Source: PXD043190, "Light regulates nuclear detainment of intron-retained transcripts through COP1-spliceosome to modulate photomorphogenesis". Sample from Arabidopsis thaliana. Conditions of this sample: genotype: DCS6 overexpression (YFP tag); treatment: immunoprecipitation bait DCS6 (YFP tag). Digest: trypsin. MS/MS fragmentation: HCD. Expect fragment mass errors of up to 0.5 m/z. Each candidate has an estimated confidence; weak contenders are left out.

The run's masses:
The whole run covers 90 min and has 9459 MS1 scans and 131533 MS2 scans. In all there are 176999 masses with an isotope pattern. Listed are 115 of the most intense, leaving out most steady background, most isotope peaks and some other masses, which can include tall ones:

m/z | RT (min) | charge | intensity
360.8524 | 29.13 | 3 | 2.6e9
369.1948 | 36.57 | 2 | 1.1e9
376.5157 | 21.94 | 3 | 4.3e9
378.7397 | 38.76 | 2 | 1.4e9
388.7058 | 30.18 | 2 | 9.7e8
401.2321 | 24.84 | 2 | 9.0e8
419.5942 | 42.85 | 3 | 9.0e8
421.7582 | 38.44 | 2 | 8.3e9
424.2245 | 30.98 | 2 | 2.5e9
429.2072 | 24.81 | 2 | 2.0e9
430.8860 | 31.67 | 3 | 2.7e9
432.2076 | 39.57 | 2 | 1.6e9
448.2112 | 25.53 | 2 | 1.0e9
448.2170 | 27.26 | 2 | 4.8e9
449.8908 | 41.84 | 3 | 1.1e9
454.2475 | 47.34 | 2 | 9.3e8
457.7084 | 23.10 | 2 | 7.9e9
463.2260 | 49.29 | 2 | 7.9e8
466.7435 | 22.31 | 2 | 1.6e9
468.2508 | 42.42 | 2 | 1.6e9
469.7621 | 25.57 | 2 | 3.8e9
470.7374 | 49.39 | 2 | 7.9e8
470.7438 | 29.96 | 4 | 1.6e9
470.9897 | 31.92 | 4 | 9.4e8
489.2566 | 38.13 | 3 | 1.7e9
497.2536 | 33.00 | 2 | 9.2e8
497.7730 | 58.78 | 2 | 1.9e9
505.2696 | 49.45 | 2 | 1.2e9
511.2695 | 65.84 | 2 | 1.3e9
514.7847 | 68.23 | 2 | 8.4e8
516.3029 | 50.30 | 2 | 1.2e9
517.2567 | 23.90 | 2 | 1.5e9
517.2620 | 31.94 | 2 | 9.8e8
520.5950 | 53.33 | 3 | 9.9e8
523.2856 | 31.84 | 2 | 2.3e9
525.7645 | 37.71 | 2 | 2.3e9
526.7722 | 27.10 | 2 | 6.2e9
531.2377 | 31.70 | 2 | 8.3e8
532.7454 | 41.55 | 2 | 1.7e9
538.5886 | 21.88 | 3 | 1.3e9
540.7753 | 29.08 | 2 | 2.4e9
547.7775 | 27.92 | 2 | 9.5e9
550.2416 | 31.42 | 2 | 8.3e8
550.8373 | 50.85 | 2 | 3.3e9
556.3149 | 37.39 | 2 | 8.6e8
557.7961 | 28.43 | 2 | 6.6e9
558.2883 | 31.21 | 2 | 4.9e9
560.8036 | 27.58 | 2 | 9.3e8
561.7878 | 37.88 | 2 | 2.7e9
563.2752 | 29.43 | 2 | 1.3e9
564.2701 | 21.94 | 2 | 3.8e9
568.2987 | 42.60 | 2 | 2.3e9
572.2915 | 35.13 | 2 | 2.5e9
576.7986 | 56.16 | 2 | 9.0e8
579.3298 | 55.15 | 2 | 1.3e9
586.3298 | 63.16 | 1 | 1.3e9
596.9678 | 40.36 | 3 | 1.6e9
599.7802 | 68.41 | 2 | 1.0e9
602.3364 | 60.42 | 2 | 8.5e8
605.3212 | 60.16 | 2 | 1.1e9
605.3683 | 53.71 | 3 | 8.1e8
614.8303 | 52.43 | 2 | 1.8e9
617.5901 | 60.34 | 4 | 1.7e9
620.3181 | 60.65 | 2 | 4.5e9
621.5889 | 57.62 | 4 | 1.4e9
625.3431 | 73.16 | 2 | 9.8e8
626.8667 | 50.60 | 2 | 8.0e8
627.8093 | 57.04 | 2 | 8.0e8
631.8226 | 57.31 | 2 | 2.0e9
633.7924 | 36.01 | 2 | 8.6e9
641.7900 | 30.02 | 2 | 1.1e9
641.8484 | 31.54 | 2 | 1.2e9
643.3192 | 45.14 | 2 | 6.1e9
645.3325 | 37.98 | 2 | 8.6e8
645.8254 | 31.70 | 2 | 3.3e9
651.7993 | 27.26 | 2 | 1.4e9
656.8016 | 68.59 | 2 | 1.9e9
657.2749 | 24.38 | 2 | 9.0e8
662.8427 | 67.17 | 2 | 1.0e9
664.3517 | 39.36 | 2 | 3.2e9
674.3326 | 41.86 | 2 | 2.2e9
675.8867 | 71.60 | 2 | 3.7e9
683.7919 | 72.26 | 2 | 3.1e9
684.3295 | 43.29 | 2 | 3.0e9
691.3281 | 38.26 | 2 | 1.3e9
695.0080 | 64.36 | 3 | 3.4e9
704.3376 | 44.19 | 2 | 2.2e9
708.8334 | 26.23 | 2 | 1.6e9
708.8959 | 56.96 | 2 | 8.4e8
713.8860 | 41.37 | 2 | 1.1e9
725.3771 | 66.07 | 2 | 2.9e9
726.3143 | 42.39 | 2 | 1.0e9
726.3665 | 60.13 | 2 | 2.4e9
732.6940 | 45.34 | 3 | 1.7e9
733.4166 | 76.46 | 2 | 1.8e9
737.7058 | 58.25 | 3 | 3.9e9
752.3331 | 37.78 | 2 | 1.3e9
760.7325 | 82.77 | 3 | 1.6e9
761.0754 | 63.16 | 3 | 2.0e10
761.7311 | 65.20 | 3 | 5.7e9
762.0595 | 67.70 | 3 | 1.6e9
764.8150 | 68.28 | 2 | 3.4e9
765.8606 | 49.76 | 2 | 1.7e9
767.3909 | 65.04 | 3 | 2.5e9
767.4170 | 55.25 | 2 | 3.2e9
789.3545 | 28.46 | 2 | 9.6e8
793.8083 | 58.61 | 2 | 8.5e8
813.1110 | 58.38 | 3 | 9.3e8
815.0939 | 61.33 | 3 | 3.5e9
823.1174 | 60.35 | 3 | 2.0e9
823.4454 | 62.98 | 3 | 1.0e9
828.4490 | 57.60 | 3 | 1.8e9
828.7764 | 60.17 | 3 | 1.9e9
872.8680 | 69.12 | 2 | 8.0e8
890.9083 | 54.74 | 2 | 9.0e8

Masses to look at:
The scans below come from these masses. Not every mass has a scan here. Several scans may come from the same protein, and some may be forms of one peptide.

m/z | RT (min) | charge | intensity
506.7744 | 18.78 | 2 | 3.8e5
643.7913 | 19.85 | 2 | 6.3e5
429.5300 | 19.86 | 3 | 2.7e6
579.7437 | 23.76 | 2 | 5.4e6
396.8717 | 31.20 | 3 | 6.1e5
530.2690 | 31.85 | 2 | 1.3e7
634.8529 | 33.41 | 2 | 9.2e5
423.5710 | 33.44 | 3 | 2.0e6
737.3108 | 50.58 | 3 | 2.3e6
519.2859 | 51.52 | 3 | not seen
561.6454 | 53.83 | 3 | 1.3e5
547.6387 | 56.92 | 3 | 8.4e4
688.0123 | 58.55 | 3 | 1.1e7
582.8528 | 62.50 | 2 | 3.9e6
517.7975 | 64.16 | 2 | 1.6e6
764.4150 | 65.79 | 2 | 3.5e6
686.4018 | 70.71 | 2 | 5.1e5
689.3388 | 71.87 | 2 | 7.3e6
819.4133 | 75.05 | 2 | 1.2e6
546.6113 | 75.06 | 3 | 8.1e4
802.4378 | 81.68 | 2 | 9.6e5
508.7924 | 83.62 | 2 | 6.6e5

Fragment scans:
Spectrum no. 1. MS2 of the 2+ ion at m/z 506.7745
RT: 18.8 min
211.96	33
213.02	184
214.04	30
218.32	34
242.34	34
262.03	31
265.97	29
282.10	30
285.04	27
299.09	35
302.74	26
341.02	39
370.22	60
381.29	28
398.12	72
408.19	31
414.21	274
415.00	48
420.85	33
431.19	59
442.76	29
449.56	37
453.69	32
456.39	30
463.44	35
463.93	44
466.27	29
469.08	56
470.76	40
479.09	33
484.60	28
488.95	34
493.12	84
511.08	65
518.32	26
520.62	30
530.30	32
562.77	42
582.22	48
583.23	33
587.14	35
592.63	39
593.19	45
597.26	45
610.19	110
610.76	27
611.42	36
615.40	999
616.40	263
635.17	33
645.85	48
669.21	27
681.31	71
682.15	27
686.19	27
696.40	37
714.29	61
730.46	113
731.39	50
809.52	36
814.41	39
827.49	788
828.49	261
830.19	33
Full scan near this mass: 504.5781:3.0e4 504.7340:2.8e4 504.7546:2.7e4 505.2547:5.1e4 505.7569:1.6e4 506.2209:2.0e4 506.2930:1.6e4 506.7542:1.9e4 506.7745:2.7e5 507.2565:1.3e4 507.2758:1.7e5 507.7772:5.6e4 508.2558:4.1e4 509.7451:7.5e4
Top hit: GKPDPSNVAK
Match probability: 99%
Other possibilities: none
Ions assigned: 370.22: a4 | 381.29: b4-NH3 | 398.12: b4 | 414.21: y4-NH3 or y8 2+ | 431.19: y4 | 518.32: y5 | 582.22: b6 | 615.40: y6 | 616.40: y6 isotope | 696.40: b7 | 730.46: y7 | 731.39: y7 isotope | 827.49: y8 | 828.49: y8 isotope

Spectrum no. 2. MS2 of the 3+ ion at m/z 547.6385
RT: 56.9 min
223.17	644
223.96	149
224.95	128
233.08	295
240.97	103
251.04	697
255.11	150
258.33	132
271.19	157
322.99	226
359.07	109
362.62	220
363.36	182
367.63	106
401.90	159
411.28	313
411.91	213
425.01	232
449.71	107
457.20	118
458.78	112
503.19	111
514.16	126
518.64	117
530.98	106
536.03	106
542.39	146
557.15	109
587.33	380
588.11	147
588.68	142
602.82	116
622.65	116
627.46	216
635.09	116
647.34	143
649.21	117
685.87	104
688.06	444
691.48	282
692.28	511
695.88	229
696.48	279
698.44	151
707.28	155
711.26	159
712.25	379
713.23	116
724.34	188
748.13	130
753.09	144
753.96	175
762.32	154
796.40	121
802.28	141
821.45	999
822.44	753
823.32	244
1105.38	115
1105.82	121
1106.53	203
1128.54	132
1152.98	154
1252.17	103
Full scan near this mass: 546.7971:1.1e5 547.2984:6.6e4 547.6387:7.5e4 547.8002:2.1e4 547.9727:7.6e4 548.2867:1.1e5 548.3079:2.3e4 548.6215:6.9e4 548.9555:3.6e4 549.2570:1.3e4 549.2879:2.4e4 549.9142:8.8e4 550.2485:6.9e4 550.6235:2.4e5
Top hit: HLWVGNLPHGILER
Match probability: 99%
Other possibilities: none
Ions assigned: 223.17: a2 | 233.08: b2-H2O | 251.04: b2 | 362.62: y6 2+ | 411.28: y7 2+ | 587.33: y5 | 602.82: y11 2+ | 695.88: y12 2+ | 707.28: b6 | 724.34: y6 | 821.45: y7 | 1105.38: y10

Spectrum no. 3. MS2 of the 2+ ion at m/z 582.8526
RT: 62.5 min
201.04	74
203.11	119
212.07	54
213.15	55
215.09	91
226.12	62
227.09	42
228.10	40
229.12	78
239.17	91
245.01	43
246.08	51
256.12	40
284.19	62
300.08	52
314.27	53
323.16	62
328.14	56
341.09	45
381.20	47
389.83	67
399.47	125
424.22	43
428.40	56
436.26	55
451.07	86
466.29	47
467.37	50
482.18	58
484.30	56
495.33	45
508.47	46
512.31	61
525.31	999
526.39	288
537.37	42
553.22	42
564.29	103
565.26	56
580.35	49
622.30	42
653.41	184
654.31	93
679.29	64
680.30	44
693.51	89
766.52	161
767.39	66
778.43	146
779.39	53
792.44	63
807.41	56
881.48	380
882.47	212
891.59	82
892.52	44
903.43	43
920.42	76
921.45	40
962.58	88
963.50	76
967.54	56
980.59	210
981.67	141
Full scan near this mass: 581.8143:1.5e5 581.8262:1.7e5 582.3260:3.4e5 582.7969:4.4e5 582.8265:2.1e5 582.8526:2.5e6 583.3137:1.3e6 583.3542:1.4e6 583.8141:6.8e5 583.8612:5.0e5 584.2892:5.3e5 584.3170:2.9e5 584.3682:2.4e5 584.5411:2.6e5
Top hit: ALVDLKPPQLA
Match probability: 99%
Other possibilities: none
Ions assigned: 203.11: y2 | 256.12: a3 | 284.19: b3 | 314.27: y3-NH3 | 381.20: b4-H2O | 428.40: y4 | 484.30: a5 | 512.31: b5 | 525.31: y5 | 526.39: y5 isotope | 653.41: y6 | 654.31: y6 isotope | 766.52: y7 | 767.39: y7 isotope | 881.48: y8 | 882.47: y8 isotope | 962.58: b9 | 980.59: y9 | 981.67: y9 isotope

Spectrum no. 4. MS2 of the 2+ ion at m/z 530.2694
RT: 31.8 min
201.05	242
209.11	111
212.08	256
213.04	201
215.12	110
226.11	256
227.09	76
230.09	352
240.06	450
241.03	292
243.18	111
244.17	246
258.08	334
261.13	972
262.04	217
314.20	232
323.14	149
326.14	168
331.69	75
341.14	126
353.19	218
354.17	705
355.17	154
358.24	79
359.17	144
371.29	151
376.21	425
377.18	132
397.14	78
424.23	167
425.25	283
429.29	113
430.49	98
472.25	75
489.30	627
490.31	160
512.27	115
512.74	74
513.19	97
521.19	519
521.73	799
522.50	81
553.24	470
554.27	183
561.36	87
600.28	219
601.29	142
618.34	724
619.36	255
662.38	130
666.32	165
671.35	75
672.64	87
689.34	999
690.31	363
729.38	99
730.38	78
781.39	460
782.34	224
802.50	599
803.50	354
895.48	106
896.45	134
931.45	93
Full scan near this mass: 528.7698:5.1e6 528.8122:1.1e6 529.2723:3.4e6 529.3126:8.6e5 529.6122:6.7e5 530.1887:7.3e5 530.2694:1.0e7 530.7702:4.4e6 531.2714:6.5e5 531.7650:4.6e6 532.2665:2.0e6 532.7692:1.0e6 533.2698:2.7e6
Top hit: QELAEIDNK
Match probability: 99%
Other possibilities: none
Ions assigned: 230.09: a2 | 240.06: b2-H2O | 243.18: y2-H2O | 244.17: y2-NH3 | 258.08: b2 | 261.13: y2 | 353.19: b3-H2O | 354.17: b3-NH3 | 355.17: b3-NH3 isotope | 358.24: y3-H2O | 359.17: y3-NH3 | 371.29: b3 | 376.21: y3 | 377.18: y3 isotope | 424.23: b4-H2O | 425.25: b4-NH3 | 472.25: y4-NH3 | 489.30: y4 | 490.31: y4 isotope | 521.19: precursor-H2O 2+ | 553.24: b5-H2O | 600.28: y5-H2O | 618.34: y5 | 619.36: y5 isotope | 666.32: b6-H2O | 671.35: y6-H2O | 689.34: y6 | 690.31: y6 isotope | 781.39: b7-H2O | 802.50: y7 | 803.50: y7 isotope | 895.48: b8-H2O | 896.45: b8-NH3 | 931.45: y8

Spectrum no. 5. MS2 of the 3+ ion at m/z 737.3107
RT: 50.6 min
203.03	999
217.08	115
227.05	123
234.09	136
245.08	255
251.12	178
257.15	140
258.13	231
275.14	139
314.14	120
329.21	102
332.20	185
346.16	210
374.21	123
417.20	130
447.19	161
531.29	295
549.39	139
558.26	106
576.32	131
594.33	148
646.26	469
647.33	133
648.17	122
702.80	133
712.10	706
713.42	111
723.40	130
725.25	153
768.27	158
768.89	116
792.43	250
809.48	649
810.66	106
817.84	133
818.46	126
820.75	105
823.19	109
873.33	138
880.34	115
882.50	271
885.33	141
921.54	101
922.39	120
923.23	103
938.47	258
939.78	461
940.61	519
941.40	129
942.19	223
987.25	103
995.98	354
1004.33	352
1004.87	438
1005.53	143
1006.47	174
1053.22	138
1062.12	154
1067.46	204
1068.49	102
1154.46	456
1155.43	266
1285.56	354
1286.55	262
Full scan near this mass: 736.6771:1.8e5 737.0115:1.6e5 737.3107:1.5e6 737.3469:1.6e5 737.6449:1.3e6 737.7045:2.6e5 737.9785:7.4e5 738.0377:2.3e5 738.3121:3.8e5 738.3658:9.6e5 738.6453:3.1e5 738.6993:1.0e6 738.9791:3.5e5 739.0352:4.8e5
Top hit: SDEDEVLHMSEEYDNAAQK
Match probability: 99%
Other possibilities: none
Ions assigned: 203.03: b2 | 257.15: y2-H2O | 258.13: y2-NH3 | 275.14: y2 | 314.14: b3-H2O | 329.21: y3-NH3 | 332.20: b3 | 346.16: y3 | 417.20: y4 | 447.19: b4 | 531.29: y5 | 558.26: b5-H2O | 576.32: b5 | 646.26: y6 | 647.33: y6 isotope | 712.10: y12 2+ | 768.27: y13 2+ | 809.48: y7 | 810.66: y7 isotope | 817.84: y14 2+ | 882.50: y15 2+ | 938.47: y8 | 939.78: y16 2+ | 1004.87: y17 2+ | 1062.12: y18 2+ | 1067.46: y9 | 1068.49: y9 isotope | 1154.46: y10 | 1155.43: y10 isotope | 1285.56: y11 | 1286.55: y11 isotope

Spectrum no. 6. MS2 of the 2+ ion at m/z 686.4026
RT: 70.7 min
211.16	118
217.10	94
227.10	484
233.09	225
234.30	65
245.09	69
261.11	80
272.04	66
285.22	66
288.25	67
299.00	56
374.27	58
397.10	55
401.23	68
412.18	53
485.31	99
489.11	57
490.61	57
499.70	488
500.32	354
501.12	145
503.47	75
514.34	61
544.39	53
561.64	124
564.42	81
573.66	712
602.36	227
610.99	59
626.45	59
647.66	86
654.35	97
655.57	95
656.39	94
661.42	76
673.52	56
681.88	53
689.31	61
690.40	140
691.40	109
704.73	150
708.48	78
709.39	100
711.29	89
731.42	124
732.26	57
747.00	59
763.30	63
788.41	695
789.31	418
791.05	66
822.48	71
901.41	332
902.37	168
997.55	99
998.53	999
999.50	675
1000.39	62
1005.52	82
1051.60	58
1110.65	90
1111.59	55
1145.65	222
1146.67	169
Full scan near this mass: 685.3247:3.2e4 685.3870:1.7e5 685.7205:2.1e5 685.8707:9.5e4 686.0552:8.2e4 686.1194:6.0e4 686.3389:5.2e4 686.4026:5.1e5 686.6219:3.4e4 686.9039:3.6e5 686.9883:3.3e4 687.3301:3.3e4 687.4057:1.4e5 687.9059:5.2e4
Top hit: LIFPLGETAAAIR
Match probability: 99%
Other possibilities: none
Ions assigned: 227.10: b2 | 288.25: y2 | 374.27: b3 | 412.18: y4-H2O | 499.70: y10 2+ | 564.42: y11-H2O 2+ | 573.66: y11 2+ | 602.36: y6 | 731.42: y7 | 732.26: y7 isotope | 788.41: y8 | 789.31: y8 isotope | 901.41: y9 | 902.37: y9 isotope | 998.53: y10 | 999.50: y10 isotope | 1145.65: y11 | 1146.67: y11 isotope

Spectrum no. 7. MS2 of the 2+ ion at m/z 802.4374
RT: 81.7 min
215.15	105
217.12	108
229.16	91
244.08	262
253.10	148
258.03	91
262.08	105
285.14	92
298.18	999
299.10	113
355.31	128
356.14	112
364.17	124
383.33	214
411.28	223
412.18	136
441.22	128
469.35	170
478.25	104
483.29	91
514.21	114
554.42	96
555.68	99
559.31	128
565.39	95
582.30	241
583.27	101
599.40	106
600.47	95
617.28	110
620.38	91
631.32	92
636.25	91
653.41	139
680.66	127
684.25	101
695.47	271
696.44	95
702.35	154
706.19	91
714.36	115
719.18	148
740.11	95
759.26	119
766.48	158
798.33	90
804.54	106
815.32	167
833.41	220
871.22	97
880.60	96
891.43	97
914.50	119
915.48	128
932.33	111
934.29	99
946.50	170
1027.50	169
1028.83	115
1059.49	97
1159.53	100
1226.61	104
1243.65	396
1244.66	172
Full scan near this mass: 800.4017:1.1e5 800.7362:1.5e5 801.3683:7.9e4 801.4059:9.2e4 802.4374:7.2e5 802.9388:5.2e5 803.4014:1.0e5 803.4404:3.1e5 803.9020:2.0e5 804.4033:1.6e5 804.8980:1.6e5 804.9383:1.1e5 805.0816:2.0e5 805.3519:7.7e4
Top hit: ALLIGGGIANFTDVAAT
Match probability: 99%
Other possibilities: none
Ions assigned: 244.08: y3-H2O | 262.08: y3 | 298.18: b3 | 383.33: a4 | 411.28: b4 | 554.42: a7 | 559.31: y6-H2O | 582.30: b7 | 583.27: b7 isotope | 695.47: b8 | 696.44: b8 isotope | 766.48: b9 | 880.60: b10 | 891.43: y9-H2O | 1027.50: b11 | 1226.61: b13-NH3 | 1243.65: b13 | 1244.66: b13 isotope

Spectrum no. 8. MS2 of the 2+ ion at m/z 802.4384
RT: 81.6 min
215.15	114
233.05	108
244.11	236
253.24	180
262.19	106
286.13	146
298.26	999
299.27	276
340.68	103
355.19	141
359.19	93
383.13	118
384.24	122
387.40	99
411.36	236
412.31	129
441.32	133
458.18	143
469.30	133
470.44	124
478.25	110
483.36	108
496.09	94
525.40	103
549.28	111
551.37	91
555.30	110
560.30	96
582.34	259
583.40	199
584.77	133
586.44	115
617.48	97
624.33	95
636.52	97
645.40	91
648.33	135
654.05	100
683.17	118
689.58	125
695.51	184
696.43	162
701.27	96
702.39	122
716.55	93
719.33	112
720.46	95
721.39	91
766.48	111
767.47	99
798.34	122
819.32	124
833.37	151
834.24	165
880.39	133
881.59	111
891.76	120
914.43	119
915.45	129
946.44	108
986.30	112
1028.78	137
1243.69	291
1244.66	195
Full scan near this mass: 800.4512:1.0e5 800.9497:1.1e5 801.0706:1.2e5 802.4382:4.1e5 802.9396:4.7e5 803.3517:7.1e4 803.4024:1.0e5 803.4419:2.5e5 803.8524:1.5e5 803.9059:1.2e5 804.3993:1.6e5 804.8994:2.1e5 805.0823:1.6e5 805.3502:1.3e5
The same precursor as scan 7 and at about the same time. Recurring here: scan 7's b3, b4, b7, b8, b9, b13 and y3.
Top hit: ALLIGGGIANFTDVAAT
Match probability: 99%
Other possibilities: none
Ions assigned: 262.19: y3 | 298.26: b3 | 411.36: b4 | 525.40: b6 | 582.34: b7 | 695.51: b8 | 766.48: b9 | 1243.69: b13 | 1244.66: b13 isotope

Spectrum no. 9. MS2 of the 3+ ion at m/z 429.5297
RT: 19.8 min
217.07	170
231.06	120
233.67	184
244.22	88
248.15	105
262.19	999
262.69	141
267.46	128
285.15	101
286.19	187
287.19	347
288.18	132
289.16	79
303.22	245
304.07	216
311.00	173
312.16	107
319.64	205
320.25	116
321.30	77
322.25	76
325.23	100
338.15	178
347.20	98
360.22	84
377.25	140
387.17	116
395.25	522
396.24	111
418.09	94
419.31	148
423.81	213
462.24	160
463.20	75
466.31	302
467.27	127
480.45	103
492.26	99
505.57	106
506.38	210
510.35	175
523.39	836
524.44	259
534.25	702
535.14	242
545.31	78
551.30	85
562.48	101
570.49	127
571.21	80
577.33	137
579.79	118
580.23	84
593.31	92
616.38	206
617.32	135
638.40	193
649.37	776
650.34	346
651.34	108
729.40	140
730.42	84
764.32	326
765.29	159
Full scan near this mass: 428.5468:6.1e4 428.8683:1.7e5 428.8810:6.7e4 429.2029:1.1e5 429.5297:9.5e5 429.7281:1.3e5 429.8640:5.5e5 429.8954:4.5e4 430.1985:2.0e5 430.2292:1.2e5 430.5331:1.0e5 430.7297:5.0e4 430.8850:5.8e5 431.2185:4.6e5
Top hit: FRDDDDGYRK
Match probability: 99%
Other possibilities: none
Ions assigned: 262.19: y4 2+ | 286.19: b2-H2O or y2-NH3 | 287.19: b2-NH3 | 303.22: y2 | 319.64: y5 2+ | 325.23: b5 2+ | 377.25: y6 2+ | 419.31: b3 | 466.31: y3 | 467.27: y3 isotope | 492.26: y8 2+ | 523.39: y4 | 524.44: y4 isotope | 534.25: b4 | 535.14: b4 isotope | 570.49: y9 2+ | 638.40: y5 | 649.37: b5 | 650.34: b5 isotope | 764.32: b6 | 765.29: b6 isotope

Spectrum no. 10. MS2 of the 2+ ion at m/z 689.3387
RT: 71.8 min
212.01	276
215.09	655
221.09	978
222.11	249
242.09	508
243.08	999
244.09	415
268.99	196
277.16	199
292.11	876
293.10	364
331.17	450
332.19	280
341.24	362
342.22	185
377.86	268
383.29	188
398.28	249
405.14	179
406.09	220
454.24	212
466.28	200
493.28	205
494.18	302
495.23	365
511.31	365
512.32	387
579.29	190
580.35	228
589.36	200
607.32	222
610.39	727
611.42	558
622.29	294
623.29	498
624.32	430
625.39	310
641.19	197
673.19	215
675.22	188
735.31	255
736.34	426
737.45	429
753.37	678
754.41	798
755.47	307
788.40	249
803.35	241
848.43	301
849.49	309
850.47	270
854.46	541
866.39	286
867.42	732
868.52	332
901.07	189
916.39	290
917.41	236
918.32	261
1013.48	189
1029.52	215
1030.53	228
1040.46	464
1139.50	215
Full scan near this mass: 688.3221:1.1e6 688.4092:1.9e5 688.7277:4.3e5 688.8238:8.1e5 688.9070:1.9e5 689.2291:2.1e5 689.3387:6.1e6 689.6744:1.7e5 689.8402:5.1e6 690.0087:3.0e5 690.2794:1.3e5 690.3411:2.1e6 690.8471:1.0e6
Top hit: IELGPNELYQMA
Match probability: 99%
Other possibilities: none
Ions assigned: 215.09: a2 | 221.09: y2 | 243.08: b2 | 331.17: y3-H2O | 494.18: y4-H2O | 512.32: y4 | 607.32: y5-H2O or b6-NH3 | 735.31: b7-H2O | 753.37: b7 | 754.41: y6 | 755.47: y6 isotope | 848.43: b8-H2O | 866.39: b8 | 1029.52: b9 | 1139.50: b10-H2O

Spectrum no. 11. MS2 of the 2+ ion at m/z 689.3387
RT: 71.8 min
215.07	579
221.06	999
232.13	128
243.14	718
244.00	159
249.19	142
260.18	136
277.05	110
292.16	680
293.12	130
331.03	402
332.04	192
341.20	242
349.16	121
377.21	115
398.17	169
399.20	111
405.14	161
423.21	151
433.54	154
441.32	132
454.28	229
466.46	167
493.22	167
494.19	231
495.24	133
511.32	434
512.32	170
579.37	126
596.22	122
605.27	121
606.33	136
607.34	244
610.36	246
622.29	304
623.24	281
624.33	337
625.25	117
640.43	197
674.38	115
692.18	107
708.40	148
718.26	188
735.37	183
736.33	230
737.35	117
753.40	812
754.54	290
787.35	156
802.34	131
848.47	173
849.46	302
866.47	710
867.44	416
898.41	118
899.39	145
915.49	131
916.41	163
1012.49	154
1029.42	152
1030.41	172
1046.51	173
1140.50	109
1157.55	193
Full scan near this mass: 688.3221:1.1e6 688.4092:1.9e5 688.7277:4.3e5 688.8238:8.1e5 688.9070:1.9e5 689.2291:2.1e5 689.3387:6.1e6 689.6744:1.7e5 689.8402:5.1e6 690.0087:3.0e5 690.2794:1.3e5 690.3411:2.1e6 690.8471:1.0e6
Same precursor as scan 10 and at about the same time. Shared peaks include scan 10's b2, b7, b8, b9 and y2.
Top hit: IELGPNELYQMA
Match probability: 99%
Other possibilities: none
Ions assigned: 215.07: a2 | 221.06: y2 | 243.14: b2 | 349.16: y3 | 494.19: y4-H2O | 606.33: b6-H2O | 607.34: y5-H2O or b6-NH3 | 624.33: b6 | 735.37: b7-H2O | 736.33: b7-NH3 or y6-H2O | 753.40: b7 | 754.54: b7 isotope | 848.47: b8-H2O | 849.46: b8-NH3 | 866.47: b8 | 867.44: b8 isotope | 1012.49: b9-NH3 | 1029.42: b9 | 1140.50: b10-NH3 | 1157.55: b10

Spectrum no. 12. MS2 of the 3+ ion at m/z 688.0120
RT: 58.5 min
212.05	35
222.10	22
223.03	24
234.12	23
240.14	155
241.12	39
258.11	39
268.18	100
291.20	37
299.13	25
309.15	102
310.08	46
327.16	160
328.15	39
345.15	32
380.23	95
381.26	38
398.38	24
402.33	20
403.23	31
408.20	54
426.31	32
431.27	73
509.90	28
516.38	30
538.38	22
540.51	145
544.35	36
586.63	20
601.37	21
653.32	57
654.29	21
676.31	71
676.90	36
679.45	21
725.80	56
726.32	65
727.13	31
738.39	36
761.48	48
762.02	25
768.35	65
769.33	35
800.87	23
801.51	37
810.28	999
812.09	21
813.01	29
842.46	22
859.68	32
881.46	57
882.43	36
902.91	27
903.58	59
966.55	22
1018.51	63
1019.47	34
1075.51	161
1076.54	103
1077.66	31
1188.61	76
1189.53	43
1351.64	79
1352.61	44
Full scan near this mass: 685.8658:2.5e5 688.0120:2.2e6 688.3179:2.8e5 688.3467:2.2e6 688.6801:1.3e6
Top hit: EQSVPAVYLGHIDSFQGSK
Match probability: 99%
Other possibilities: none
Ions assigned: 234.12: y2 | 240.14: b2-H2O | 258.11: b2 | 291.20: y3 | 327.16: b3-H2O or y6 2+ | 345.15: b3 | 509.90: y9 2+ | 538.38: y10 2+ | 540.51: y15 3+ | 653.32: y6 | 654.29: y6 isotope | 676.31: y12 2+ | 725.80: y13 2+ | 761.48: y14 2+ | 768.35: y7 | 769.33: y7 isotope | 810.28: y15 2+ | 859.68: y16 2+ | 881.46: y8 | 882.43: y8 isotope | 902.91: y17 2+ | 1018.51: y9 | 1019.47: y9 isotope | 1075.51: y10 | 1076.54: y10 isotope | 1188.61: y11 | 1189.53: y11 isotope | 1351.64: y12 | 1352.61: y12 isotope

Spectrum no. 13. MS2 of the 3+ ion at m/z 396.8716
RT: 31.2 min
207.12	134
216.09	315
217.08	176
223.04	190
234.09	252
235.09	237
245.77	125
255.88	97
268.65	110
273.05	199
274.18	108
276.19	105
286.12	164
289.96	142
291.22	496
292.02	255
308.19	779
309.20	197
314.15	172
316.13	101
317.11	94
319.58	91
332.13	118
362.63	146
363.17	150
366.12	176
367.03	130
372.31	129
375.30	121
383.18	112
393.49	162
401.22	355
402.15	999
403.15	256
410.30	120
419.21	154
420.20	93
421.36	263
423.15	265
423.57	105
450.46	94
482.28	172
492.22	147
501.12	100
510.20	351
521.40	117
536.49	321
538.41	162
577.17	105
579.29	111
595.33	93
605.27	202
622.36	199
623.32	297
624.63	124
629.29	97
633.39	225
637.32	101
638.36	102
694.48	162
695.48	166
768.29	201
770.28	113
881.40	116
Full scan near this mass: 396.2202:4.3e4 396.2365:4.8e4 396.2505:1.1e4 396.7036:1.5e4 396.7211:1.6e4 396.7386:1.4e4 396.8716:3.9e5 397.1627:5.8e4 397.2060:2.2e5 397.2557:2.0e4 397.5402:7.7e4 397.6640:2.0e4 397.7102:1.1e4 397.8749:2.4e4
Compared with scan 12, the neutral mass is about 873.42 Da lighter. Shared peaks include that scan's y2, y3, y7, y8, y9 2+ and y10 2+.
Top hit: LGHIDSFQGSK
Match probability: 99%
Other possibilities: none
Ions assigned: 234.09: y2 | 268.65: b5 2+ | 291.22: y3 | 308.19: b3 | 401.22: y4-H2O | 419.21: y4 | 421.36: b4 | 510.20: y9 2+ | 536.49: b5 | 538.41: y10 2+ | 623.32: b6 | 768.29: y7 | 770.28: b7 | 881.40: y8

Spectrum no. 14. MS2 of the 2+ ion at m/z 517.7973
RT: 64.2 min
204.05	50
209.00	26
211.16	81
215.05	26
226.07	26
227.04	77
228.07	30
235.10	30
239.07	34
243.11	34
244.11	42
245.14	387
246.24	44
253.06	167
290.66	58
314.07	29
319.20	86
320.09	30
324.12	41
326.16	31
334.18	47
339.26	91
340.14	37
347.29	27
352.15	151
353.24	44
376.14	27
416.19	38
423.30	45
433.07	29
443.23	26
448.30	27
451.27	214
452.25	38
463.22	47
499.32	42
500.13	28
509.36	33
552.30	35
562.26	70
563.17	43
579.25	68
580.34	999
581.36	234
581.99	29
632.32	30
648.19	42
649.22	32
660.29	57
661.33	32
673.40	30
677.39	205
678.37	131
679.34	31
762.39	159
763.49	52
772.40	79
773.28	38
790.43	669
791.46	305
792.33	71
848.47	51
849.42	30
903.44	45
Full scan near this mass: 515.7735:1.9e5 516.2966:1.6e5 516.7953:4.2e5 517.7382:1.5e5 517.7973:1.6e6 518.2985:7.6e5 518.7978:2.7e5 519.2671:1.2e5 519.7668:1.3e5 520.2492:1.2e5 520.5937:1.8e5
Top hit: HDVVEPILL
Match probability: 99%
Other possibilities: none
Ions assigned: 235.10: b2-H2O | 245.14: y2 | 253.06: b2 | 324.12: a3 | 334.18: b3-H2O | 339.26: b6 2+ | 352.15: b3 | 353.24: b3 isotope | 451.27: b4 | 452.25: b4 isotope | 552.30: a5 | 562.26: b5-H2O | 580.34: b5 | 581.36: b5 isotope | 677.39: b6 | 762.39: a7 | 772.40: b7-H2O | 773.28: b7-H2O isotope | 790.43: b7 | 791.46: b7 isotope | 903.44: b8

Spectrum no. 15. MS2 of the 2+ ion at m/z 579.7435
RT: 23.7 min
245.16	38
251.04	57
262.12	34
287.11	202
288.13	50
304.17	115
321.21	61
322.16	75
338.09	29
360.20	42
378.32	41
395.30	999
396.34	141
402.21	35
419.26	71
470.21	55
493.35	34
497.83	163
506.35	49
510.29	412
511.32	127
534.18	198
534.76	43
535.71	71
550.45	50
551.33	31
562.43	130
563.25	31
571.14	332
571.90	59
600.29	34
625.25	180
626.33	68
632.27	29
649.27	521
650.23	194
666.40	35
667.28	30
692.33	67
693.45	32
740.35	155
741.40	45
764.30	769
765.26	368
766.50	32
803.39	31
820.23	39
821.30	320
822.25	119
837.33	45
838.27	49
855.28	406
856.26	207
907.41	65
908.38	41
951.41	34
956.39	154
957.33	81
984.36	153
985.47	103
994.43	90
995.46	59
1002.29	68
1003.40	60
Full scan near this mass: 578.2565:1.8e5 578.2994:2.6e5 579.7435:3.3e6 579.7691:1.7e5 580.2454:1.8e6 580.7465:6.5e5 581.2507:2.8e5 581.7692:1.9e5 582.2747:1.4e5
Compared with scan 9, this peptide measures about 128.09 Da lighter. Shared peaks include scan 9's b3, b4, b5 and b6. Moved by the same mass: scan 9's y3 to 338.09 (y2 here), y4 to 395.30 (y3 here), y5 to 510.29 (y4 here).
Top hit: FRDDDDGYR
Match probability: 99%
Other possibilities: none
Ions assigned: 287.11: b2-NH3 | 304.17: b2 | 321.21: y2-NH3 | 338.09: y2 | 395.30: y3 | 396.34: y3 isotope | 402.21: b3-NH3 | 419.26: b3 | 510.29: y4 | 511.32: y4 isotope | 534.18: b4 | 571.14: precursor-H2O 2+ | 625.25: y5 | 626.33: y5 isotope | 632.27: b5-NH3 | 649.27: b5 | 650.23: b5 isotope | 740.35: y6 | 741.40: y6 isotope | 764.30: b6 | 765.26: b6 isotope | 821.30: b7 | 822.25: b7 isotope | 837.33: y7-H2O | 838.27: y7-NH3 | 855.28: y7 | 856.26: y7 isotope | 956.39: a8 | 984.36: b8 | 985.47: b8 isotope | 994.43: y8-NH3 | 995.46: y8-NH3 isotope

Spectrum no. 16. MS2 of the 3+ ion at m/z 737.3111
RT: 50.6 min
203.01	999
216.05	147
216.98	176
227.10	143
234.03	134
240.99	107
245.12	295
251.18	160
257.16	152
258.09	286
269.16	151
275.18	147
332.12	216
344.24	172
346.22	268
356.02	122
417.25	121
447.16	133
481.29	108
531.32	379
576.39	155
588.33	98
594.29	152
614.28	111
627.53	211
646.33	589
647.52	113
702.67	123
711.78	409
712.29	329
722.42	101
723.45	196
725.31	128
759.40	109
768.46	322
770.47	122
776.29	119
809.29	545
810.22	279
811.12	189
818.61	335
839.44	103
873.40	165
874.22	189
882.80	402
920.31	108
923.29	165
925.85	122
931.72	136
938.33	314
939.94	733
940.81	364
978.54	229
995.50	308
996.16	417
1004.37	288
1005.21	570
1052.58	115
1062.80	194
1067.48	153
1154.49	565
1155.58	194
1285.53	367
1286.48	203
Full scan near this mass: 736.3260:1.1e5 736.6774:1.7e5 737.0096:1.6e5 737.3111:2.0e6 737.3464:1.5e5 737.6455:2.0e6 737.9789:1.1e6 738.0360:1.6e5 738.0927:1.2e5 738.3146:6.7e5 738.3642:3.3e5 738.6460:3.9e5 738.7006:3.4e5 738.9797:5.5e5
The same precursor as scan 5 and at about the same time. The peaks in common include scan 5's y8, y9, y10, y11, y12 2+, y13 2+, y15 2+ and y16 2+.
Top hit: SDEDEVLHMSEEYDNAAQK
Match probability: 99%
Other possibilities: none
Ions assigned: 203.01: b2 | 257.16: y2-H2O | 258.09: y2-NH3 | 275.18: y2 | 332.12: b3 | 346.22: y3 | 417.25: y4 | 447.16: b4 | 531.32: y5 | 646.33: y6 | 647.52: y6 isotope | 711.78: y12 2+ | 759.40: y13-H2O 2+ | 768.46: y13 2+ | 809.29: y7 | 810.22: y7 isotope | 873.40: y15-H2O 2+ | 882.80: y15 2+ | 938.33: y8 | 939.94: y16 2+ | 1004.37: y17 2+ | 1067.48: y9 | 1154.49: y10 | 1155.58: y10 isotope | 1285.53: y11 | 1286.48: y11 isotope

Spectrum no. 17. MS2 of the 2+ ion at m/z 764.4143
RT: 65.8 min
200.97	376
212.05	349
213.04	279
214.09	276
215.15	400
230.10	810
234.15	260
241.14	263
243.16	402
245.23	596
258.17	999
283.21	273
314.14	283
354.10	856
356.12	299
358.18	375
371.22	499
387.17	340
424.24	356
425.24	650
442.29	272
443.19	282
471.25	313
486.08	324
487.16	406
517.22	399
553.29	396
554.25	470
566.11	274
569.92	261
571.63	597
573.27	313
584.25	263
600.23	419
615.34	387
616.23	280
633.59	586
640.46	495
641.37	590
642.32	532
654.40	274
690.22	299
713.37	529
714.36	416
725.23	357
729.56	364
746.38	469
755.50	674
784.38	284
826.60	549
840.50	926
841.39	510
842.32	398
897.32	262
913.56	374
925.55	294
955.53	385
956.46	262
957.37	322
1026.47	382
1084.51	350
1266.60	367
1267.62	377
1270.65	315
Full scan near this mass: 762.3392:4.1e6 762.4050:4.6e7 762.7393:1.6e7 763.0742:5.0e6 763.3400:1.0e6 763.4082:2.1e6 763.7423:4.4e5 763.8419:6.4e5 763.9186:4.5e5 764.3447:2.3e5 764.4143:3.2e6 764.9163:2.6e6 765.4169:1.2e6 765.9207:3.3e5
Relative to scan 4, this peptide measures about 468.29 Da heavier. Shared peaks include that scan's b2 and b3. Moved by the same mass: scan 4's y2 to 729.56 (y6 here), y7 to 1270.65 (y11 here).
Top hit: QELAEIDNKIEIL
Match probability: 99%
Other possibilities: none
Ions assigned: 230.10: a2 | 241.14: b2-NH3 | 245.23: y2 | 258.17: b2 | 371.22: b3 | 424.24: b4-H2O | 425.24: b4-NH3 | 442.29: b4 | 553.29: b5-H2O | 554.25: b5-NH3 | 615.34: y5 | 729.56: y6 | 755.50: precursor-H2O 2+ | 913.56: b8 | 1270.65: y11

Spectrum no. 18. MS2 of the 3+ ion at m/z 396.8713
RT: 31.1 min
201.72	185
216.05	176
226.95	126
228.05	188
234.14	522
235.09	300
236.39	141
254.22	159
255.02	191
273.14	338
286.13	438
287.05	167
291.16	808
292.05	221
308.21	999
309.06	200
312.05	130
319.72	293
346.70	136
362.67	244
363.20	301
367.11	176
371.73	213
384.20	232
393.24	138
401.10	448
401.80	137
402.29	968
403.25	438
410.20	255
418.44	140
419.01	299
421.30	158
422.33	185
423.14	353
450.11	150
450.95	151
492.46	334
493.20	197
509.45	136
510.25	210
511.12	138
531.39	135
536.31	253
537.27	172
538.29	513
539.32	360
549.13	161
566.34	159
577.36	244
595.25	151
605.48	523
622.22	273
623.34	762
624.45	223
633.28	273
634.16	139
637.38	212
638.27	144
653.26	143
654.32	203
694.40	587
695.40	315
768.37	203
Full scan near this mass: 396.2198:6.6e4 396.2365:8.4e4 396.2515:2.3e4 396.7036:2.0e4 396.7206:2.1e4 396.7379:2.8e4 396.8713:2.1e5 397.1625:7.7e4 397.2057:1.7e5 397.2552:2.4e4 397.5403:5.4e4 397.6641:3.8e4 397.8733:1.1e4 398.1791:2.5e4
The same precursor as scan 13 and at about the same time. Shared peaks include scan 13's b4, b5, b6, y2, y3, y7, y9 2+ and y10 2+.
Top hit: LGHIDSFQGSK
Match probability: 99%
Other possibilities: none
Ions assigned: 234.14: y2 | 291.16: y3 | 308.21: b3 | 393.24: a4 | 421.30: b4 | 510.25: y9 2+ | 536.31: b5 | 538.29: y10 2+ | 566.34: y5 | 623.34: b6 | 624.45: b6 isotope | 653.26: y6 | 768.37: y7

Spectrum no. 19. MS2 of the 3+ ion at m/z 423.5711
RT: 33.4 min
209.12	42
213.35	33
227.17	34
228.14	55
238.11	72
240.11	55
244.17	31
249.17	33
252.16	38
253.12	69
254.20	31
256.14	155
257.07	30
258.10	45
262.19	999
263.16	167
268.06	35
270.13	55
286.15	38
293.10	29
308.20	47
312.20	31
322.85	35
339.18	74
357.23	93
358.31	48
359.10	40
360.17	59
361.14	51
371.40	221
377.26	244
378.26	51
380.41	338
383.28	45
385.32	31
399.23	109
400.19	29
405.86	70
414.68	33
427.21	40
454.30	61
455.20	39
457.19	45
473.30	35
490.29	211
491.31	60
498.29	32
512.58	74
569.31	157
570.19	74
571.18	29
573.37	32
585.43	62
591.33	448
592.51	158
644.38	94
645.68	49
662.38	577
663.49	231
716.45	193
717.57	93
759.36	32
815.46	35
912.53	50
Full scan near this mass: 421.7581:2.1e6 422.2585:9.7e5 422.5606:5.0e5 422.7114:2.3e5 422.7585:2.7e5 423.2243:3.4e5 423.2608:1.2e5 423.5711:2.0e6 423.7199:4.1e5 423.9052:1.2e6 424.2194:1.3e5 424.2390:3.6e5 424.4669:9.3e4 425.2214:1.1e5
Top hit: VKEPVFGLHDK
Match probability: 99%
Other possibilities: none
Ions assigned: 244.17: y2-H2O | 262.19: y2 | 357.23: b3 | 399.23: y3 | 400.19: y3 isotope | 454.30: b4 | 569.31: y5 | 570.19: y5 isotope | 585.43: y10 2+ | 716.45: y6 | 717.57: y6 isotope | 815.46: y7 | 912.53: y8

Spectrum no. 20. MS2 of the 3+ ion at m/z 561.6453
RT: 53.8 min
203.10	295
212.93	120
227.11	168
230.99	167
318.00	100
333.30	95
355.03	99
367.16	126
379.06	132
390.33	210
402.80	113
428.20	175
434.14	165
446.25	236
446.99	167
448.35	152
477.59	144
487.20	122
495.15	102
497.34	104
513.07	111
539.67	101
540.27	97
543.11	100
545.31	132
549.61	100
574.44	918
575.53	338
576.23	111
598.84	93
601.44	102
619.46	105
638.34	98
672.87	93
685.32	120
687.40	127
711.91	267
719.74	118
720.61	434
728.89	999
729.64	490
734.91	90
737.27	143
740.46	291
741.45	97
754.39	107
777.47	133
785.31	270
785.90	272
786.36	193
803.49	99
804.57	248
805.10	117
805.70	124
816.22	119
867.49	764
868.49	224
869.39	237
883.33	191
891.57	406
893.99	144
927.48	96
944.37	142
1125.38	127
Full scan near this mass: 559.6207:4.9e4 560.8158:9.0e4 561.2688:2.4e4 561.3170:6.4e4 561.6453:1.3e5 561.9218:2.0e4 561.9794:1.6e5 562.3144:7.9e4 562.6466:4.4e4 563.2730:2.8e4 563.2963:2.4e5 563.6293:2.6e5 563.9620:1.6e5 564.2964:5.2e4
Top hit: LINRLEQIEPSGWK
Match probability: 99%
Other possibilities: none
Ions assigned: 227.11: b2 | 333.30: y2 | 390.33: y3 | 497.34: b4 | 574.44: y5 | 575.53: y5 isotope | 685.32: y6-H2O | 728.89: y12 2+ | 867.49: b7 | 868.49: b7 isotope | 944.37: y8

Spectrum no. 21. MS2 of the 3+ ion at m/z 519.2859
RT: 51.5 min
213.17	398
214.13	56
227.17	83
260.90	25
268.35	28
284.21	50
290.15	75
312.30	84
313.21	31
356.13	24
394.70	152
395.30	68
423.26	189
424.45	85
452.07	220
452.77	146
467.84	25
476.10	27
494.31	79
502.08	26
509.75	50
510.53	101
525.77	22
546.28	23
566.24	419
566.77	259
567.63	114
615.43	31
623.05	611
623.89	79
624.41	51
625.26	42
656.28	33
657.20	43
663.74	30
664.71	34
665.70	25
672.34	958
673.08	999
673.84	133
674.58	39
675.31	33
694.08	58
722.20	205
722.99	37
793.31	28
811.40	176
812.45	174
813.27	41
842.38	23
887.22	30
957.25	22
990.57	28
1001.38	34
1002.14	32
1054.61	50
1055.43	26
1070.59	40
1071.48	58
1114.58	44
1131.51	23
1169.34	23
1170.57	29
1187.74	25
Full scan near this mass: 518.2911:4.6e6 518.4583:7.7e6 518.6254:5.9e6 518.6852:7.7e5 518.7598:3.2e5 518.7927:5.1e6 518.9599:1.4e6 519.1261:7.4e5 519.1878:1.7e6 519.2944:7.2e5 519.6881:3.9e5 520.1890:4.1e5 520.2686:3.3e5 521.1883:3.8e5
Top hit: LVVILDDVNREDR
Match probability: 99%
Other possibilities: none
Ions assigned: 213.17: b2 | 284.21: a3 | 290.15: y2 | 312.30: b3 | 394.70: y6 2+ | 452.07: y7 2+ | 509.75: y8 2+ | 566.24: y9 2+ | 623.05: y10 2+ | 672.34: y11 2+ | 722.20: y12 2+ | 1131.51: y9

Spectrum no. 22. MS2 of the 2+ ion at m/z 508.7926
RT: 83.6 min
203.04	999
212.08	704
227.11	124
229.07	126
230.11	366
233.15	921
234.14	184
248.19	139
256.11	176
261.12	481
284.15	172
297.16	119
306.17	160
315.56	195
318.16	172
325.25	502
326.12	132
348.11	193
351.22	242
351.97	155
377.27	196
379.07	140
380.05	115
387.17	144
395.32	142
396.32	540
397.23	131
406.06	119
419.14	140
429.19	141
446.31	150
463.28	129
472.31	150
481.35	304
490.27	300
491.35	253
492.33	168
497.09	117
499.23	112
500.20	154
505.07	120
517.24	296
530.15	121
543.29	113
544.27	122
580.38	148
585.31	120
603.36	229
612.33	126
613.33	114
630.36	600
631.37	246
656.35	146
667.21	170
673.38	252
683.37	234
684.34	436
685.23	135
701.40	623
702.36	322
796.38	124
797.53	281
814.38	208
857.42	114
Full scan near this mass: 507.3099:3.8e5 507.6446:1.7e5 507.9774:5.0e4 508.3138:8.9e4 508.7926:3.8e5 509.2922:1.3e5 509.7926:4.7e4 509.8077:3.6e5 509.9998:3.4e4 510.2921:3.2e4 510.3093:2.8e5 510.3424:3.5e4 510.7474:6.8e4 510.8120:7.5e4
Top hit: TGFPNIALAL
Match probability: 99%
Other possibilities: none
Ions assigned: 203.04: y2 | 306.17: b3 | 387.17: y4 | 499.23: b5-H2O | 517.24: b5 | 612.33: b6-H2O | 630.36: b6 | 631.37: b6 isotope | 683.37: b7-H2O | 684.34: b7-NH3 | 685.23: b7-NH3 isotope | 701.40: b7 | 702.36: b7 isotope | 814.38: b8

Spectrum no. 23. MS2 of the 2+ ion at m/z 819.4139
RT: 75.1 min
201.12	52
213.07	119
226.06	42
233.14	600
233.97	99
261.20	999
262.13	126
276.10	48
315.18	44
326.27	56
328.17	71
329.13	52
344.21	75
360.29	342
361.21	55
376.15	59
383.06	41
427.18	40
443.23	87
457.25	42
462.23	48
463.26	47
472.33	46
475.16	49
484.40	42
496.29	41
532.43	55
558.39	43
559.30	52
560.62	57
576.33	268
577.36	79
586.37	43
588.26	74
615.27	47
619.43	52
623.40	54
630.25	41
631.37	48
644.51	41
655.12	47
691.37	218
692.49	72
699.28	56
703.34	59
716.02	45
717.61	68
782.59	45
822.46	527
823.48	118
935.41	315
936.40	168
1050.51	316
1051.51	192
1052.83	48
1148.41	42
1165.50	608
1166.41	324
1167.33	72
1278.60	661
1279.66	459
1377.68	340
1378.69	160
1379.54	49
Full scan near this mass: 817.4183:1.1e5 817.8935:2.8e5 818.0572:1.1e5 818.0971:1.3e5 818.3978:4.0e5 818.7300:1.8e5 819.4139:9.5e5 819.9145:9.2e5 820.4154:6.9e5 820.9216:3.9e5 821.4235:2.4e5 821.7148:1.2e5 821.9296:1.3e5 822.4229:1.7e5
Top hit: FLVLDDIMDNSVTR
Match probability: 99%
Other possibilities: none
Ions assigned: 233.14: a2 | 261.20: b2 | 276.10: y2 | 360.29: b3 | 361.21: b3 isotope | 462.23: y4 | 558.39: y5-H2O | 559.30: y5-NH3 | 576.33: y5 | 577.36: y5 isotope | 588.26: b5 | 691.37: y6 | 692.49: y6 isotope | 703.34: b6 | 822.46: y7 | 823.48: y7 isotope | 935.41: y8 | 936.40: y8 isotope | 1050.51: y9 | 1051.51: y9 isotope | 1148.41: y10-NH3 | 1165.50: y10 | 1166.41: y10 isotope | 1278.60: y11 | 1279.66: y11 isotope | 1377.68: y12 | 1378.69: y12 isotope

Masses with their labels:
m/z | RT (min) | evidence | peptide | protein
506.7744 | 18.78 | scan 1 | GKPDPSNVAK | FPS1
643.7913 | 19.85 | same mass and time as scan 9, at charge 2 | FRDDDDGYRK | ISE2
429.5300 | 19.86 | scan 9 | FRDDDDGYRK | ISE2
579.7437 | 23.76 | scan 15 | FRDDDDGYR | ISE2
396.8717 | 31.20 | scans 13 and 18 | LGHIDSFQGSK | ISE2
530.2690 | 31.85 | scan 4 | QELAEIDNK | ISE2
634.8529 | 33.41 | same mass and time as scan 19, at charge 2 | VKEPVFGLHDK | At5g01750
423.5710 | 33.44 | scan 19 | VKEPVFGLHDK | At5g01750
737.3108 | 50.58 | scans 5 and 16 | SDEDEVLHMSEEYDNAAQK | ISE2
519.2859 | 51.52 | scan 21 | LVVILDDVNREDR | At5g01750
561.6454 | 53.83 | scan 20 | LINRLEQIEPSGWK | ISE2
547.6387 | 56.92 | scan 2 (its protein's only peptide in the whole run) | HLWVGNLPHGILER | ATSPEN2 (rests on one peptide)
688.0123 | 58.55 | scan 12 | EQSVPAVYLGHIDSFQGSK | ISE2
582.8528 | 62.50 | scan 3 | ALVDLKPPQLA | ISE2
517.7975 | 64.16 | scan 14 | HDVVEPILL | UXS2 (or a close relative)
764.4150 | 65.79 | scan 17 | QELAEIDNKIEIL | ISE2
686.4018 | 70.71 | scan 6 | LIFPLGETAAAIR | ISE2
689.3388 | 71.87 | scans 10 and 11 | IELGPNELYQMA | ISE2
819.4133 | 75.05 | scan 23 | FLVLDDIMDNSVTR | FPS1 (or a close relative)
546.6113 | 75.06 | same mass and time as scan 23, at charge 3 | FLVLDDIMDNSVTR | FPS1 (or a close relative)
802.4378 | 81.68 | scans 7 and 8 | ALLIGGGIANFTDVAAT | ACLA-3
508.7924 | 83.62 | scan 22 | TGFPNIALAL | ISE2

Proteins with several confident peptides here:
- Scans 1 and 23: 2 peptides of Farnesyl pyrophosphate synthase 1, mitochondrial (FPS1, Q09152). These scans cover residues 131-144 and 322-331 of its 384 residues. 1 of the peptides could also come from a close relative.
- Scans 3, 4, 5, 6, 9, 10, 11, 12, 13, 15, 16, 17, 18, 20 and 22: 12 peptides of DExH-box ATP-dependent RNA helicase DExH15 chloroplastic (ISE2, B9DFG3). These scans cover residues 377-386, 556-567, 669-681, 761-779, 837-846, 900-918, 966-979, 1000-1012 and 1027-1037 of its 1171 residues.
- Scans 19 and 21: 2 peptides of Protein LURP-one-related 15 (At5g01750, Q9LZX1). These scans cover residues 67-77 and 203-215 of its 217 residues.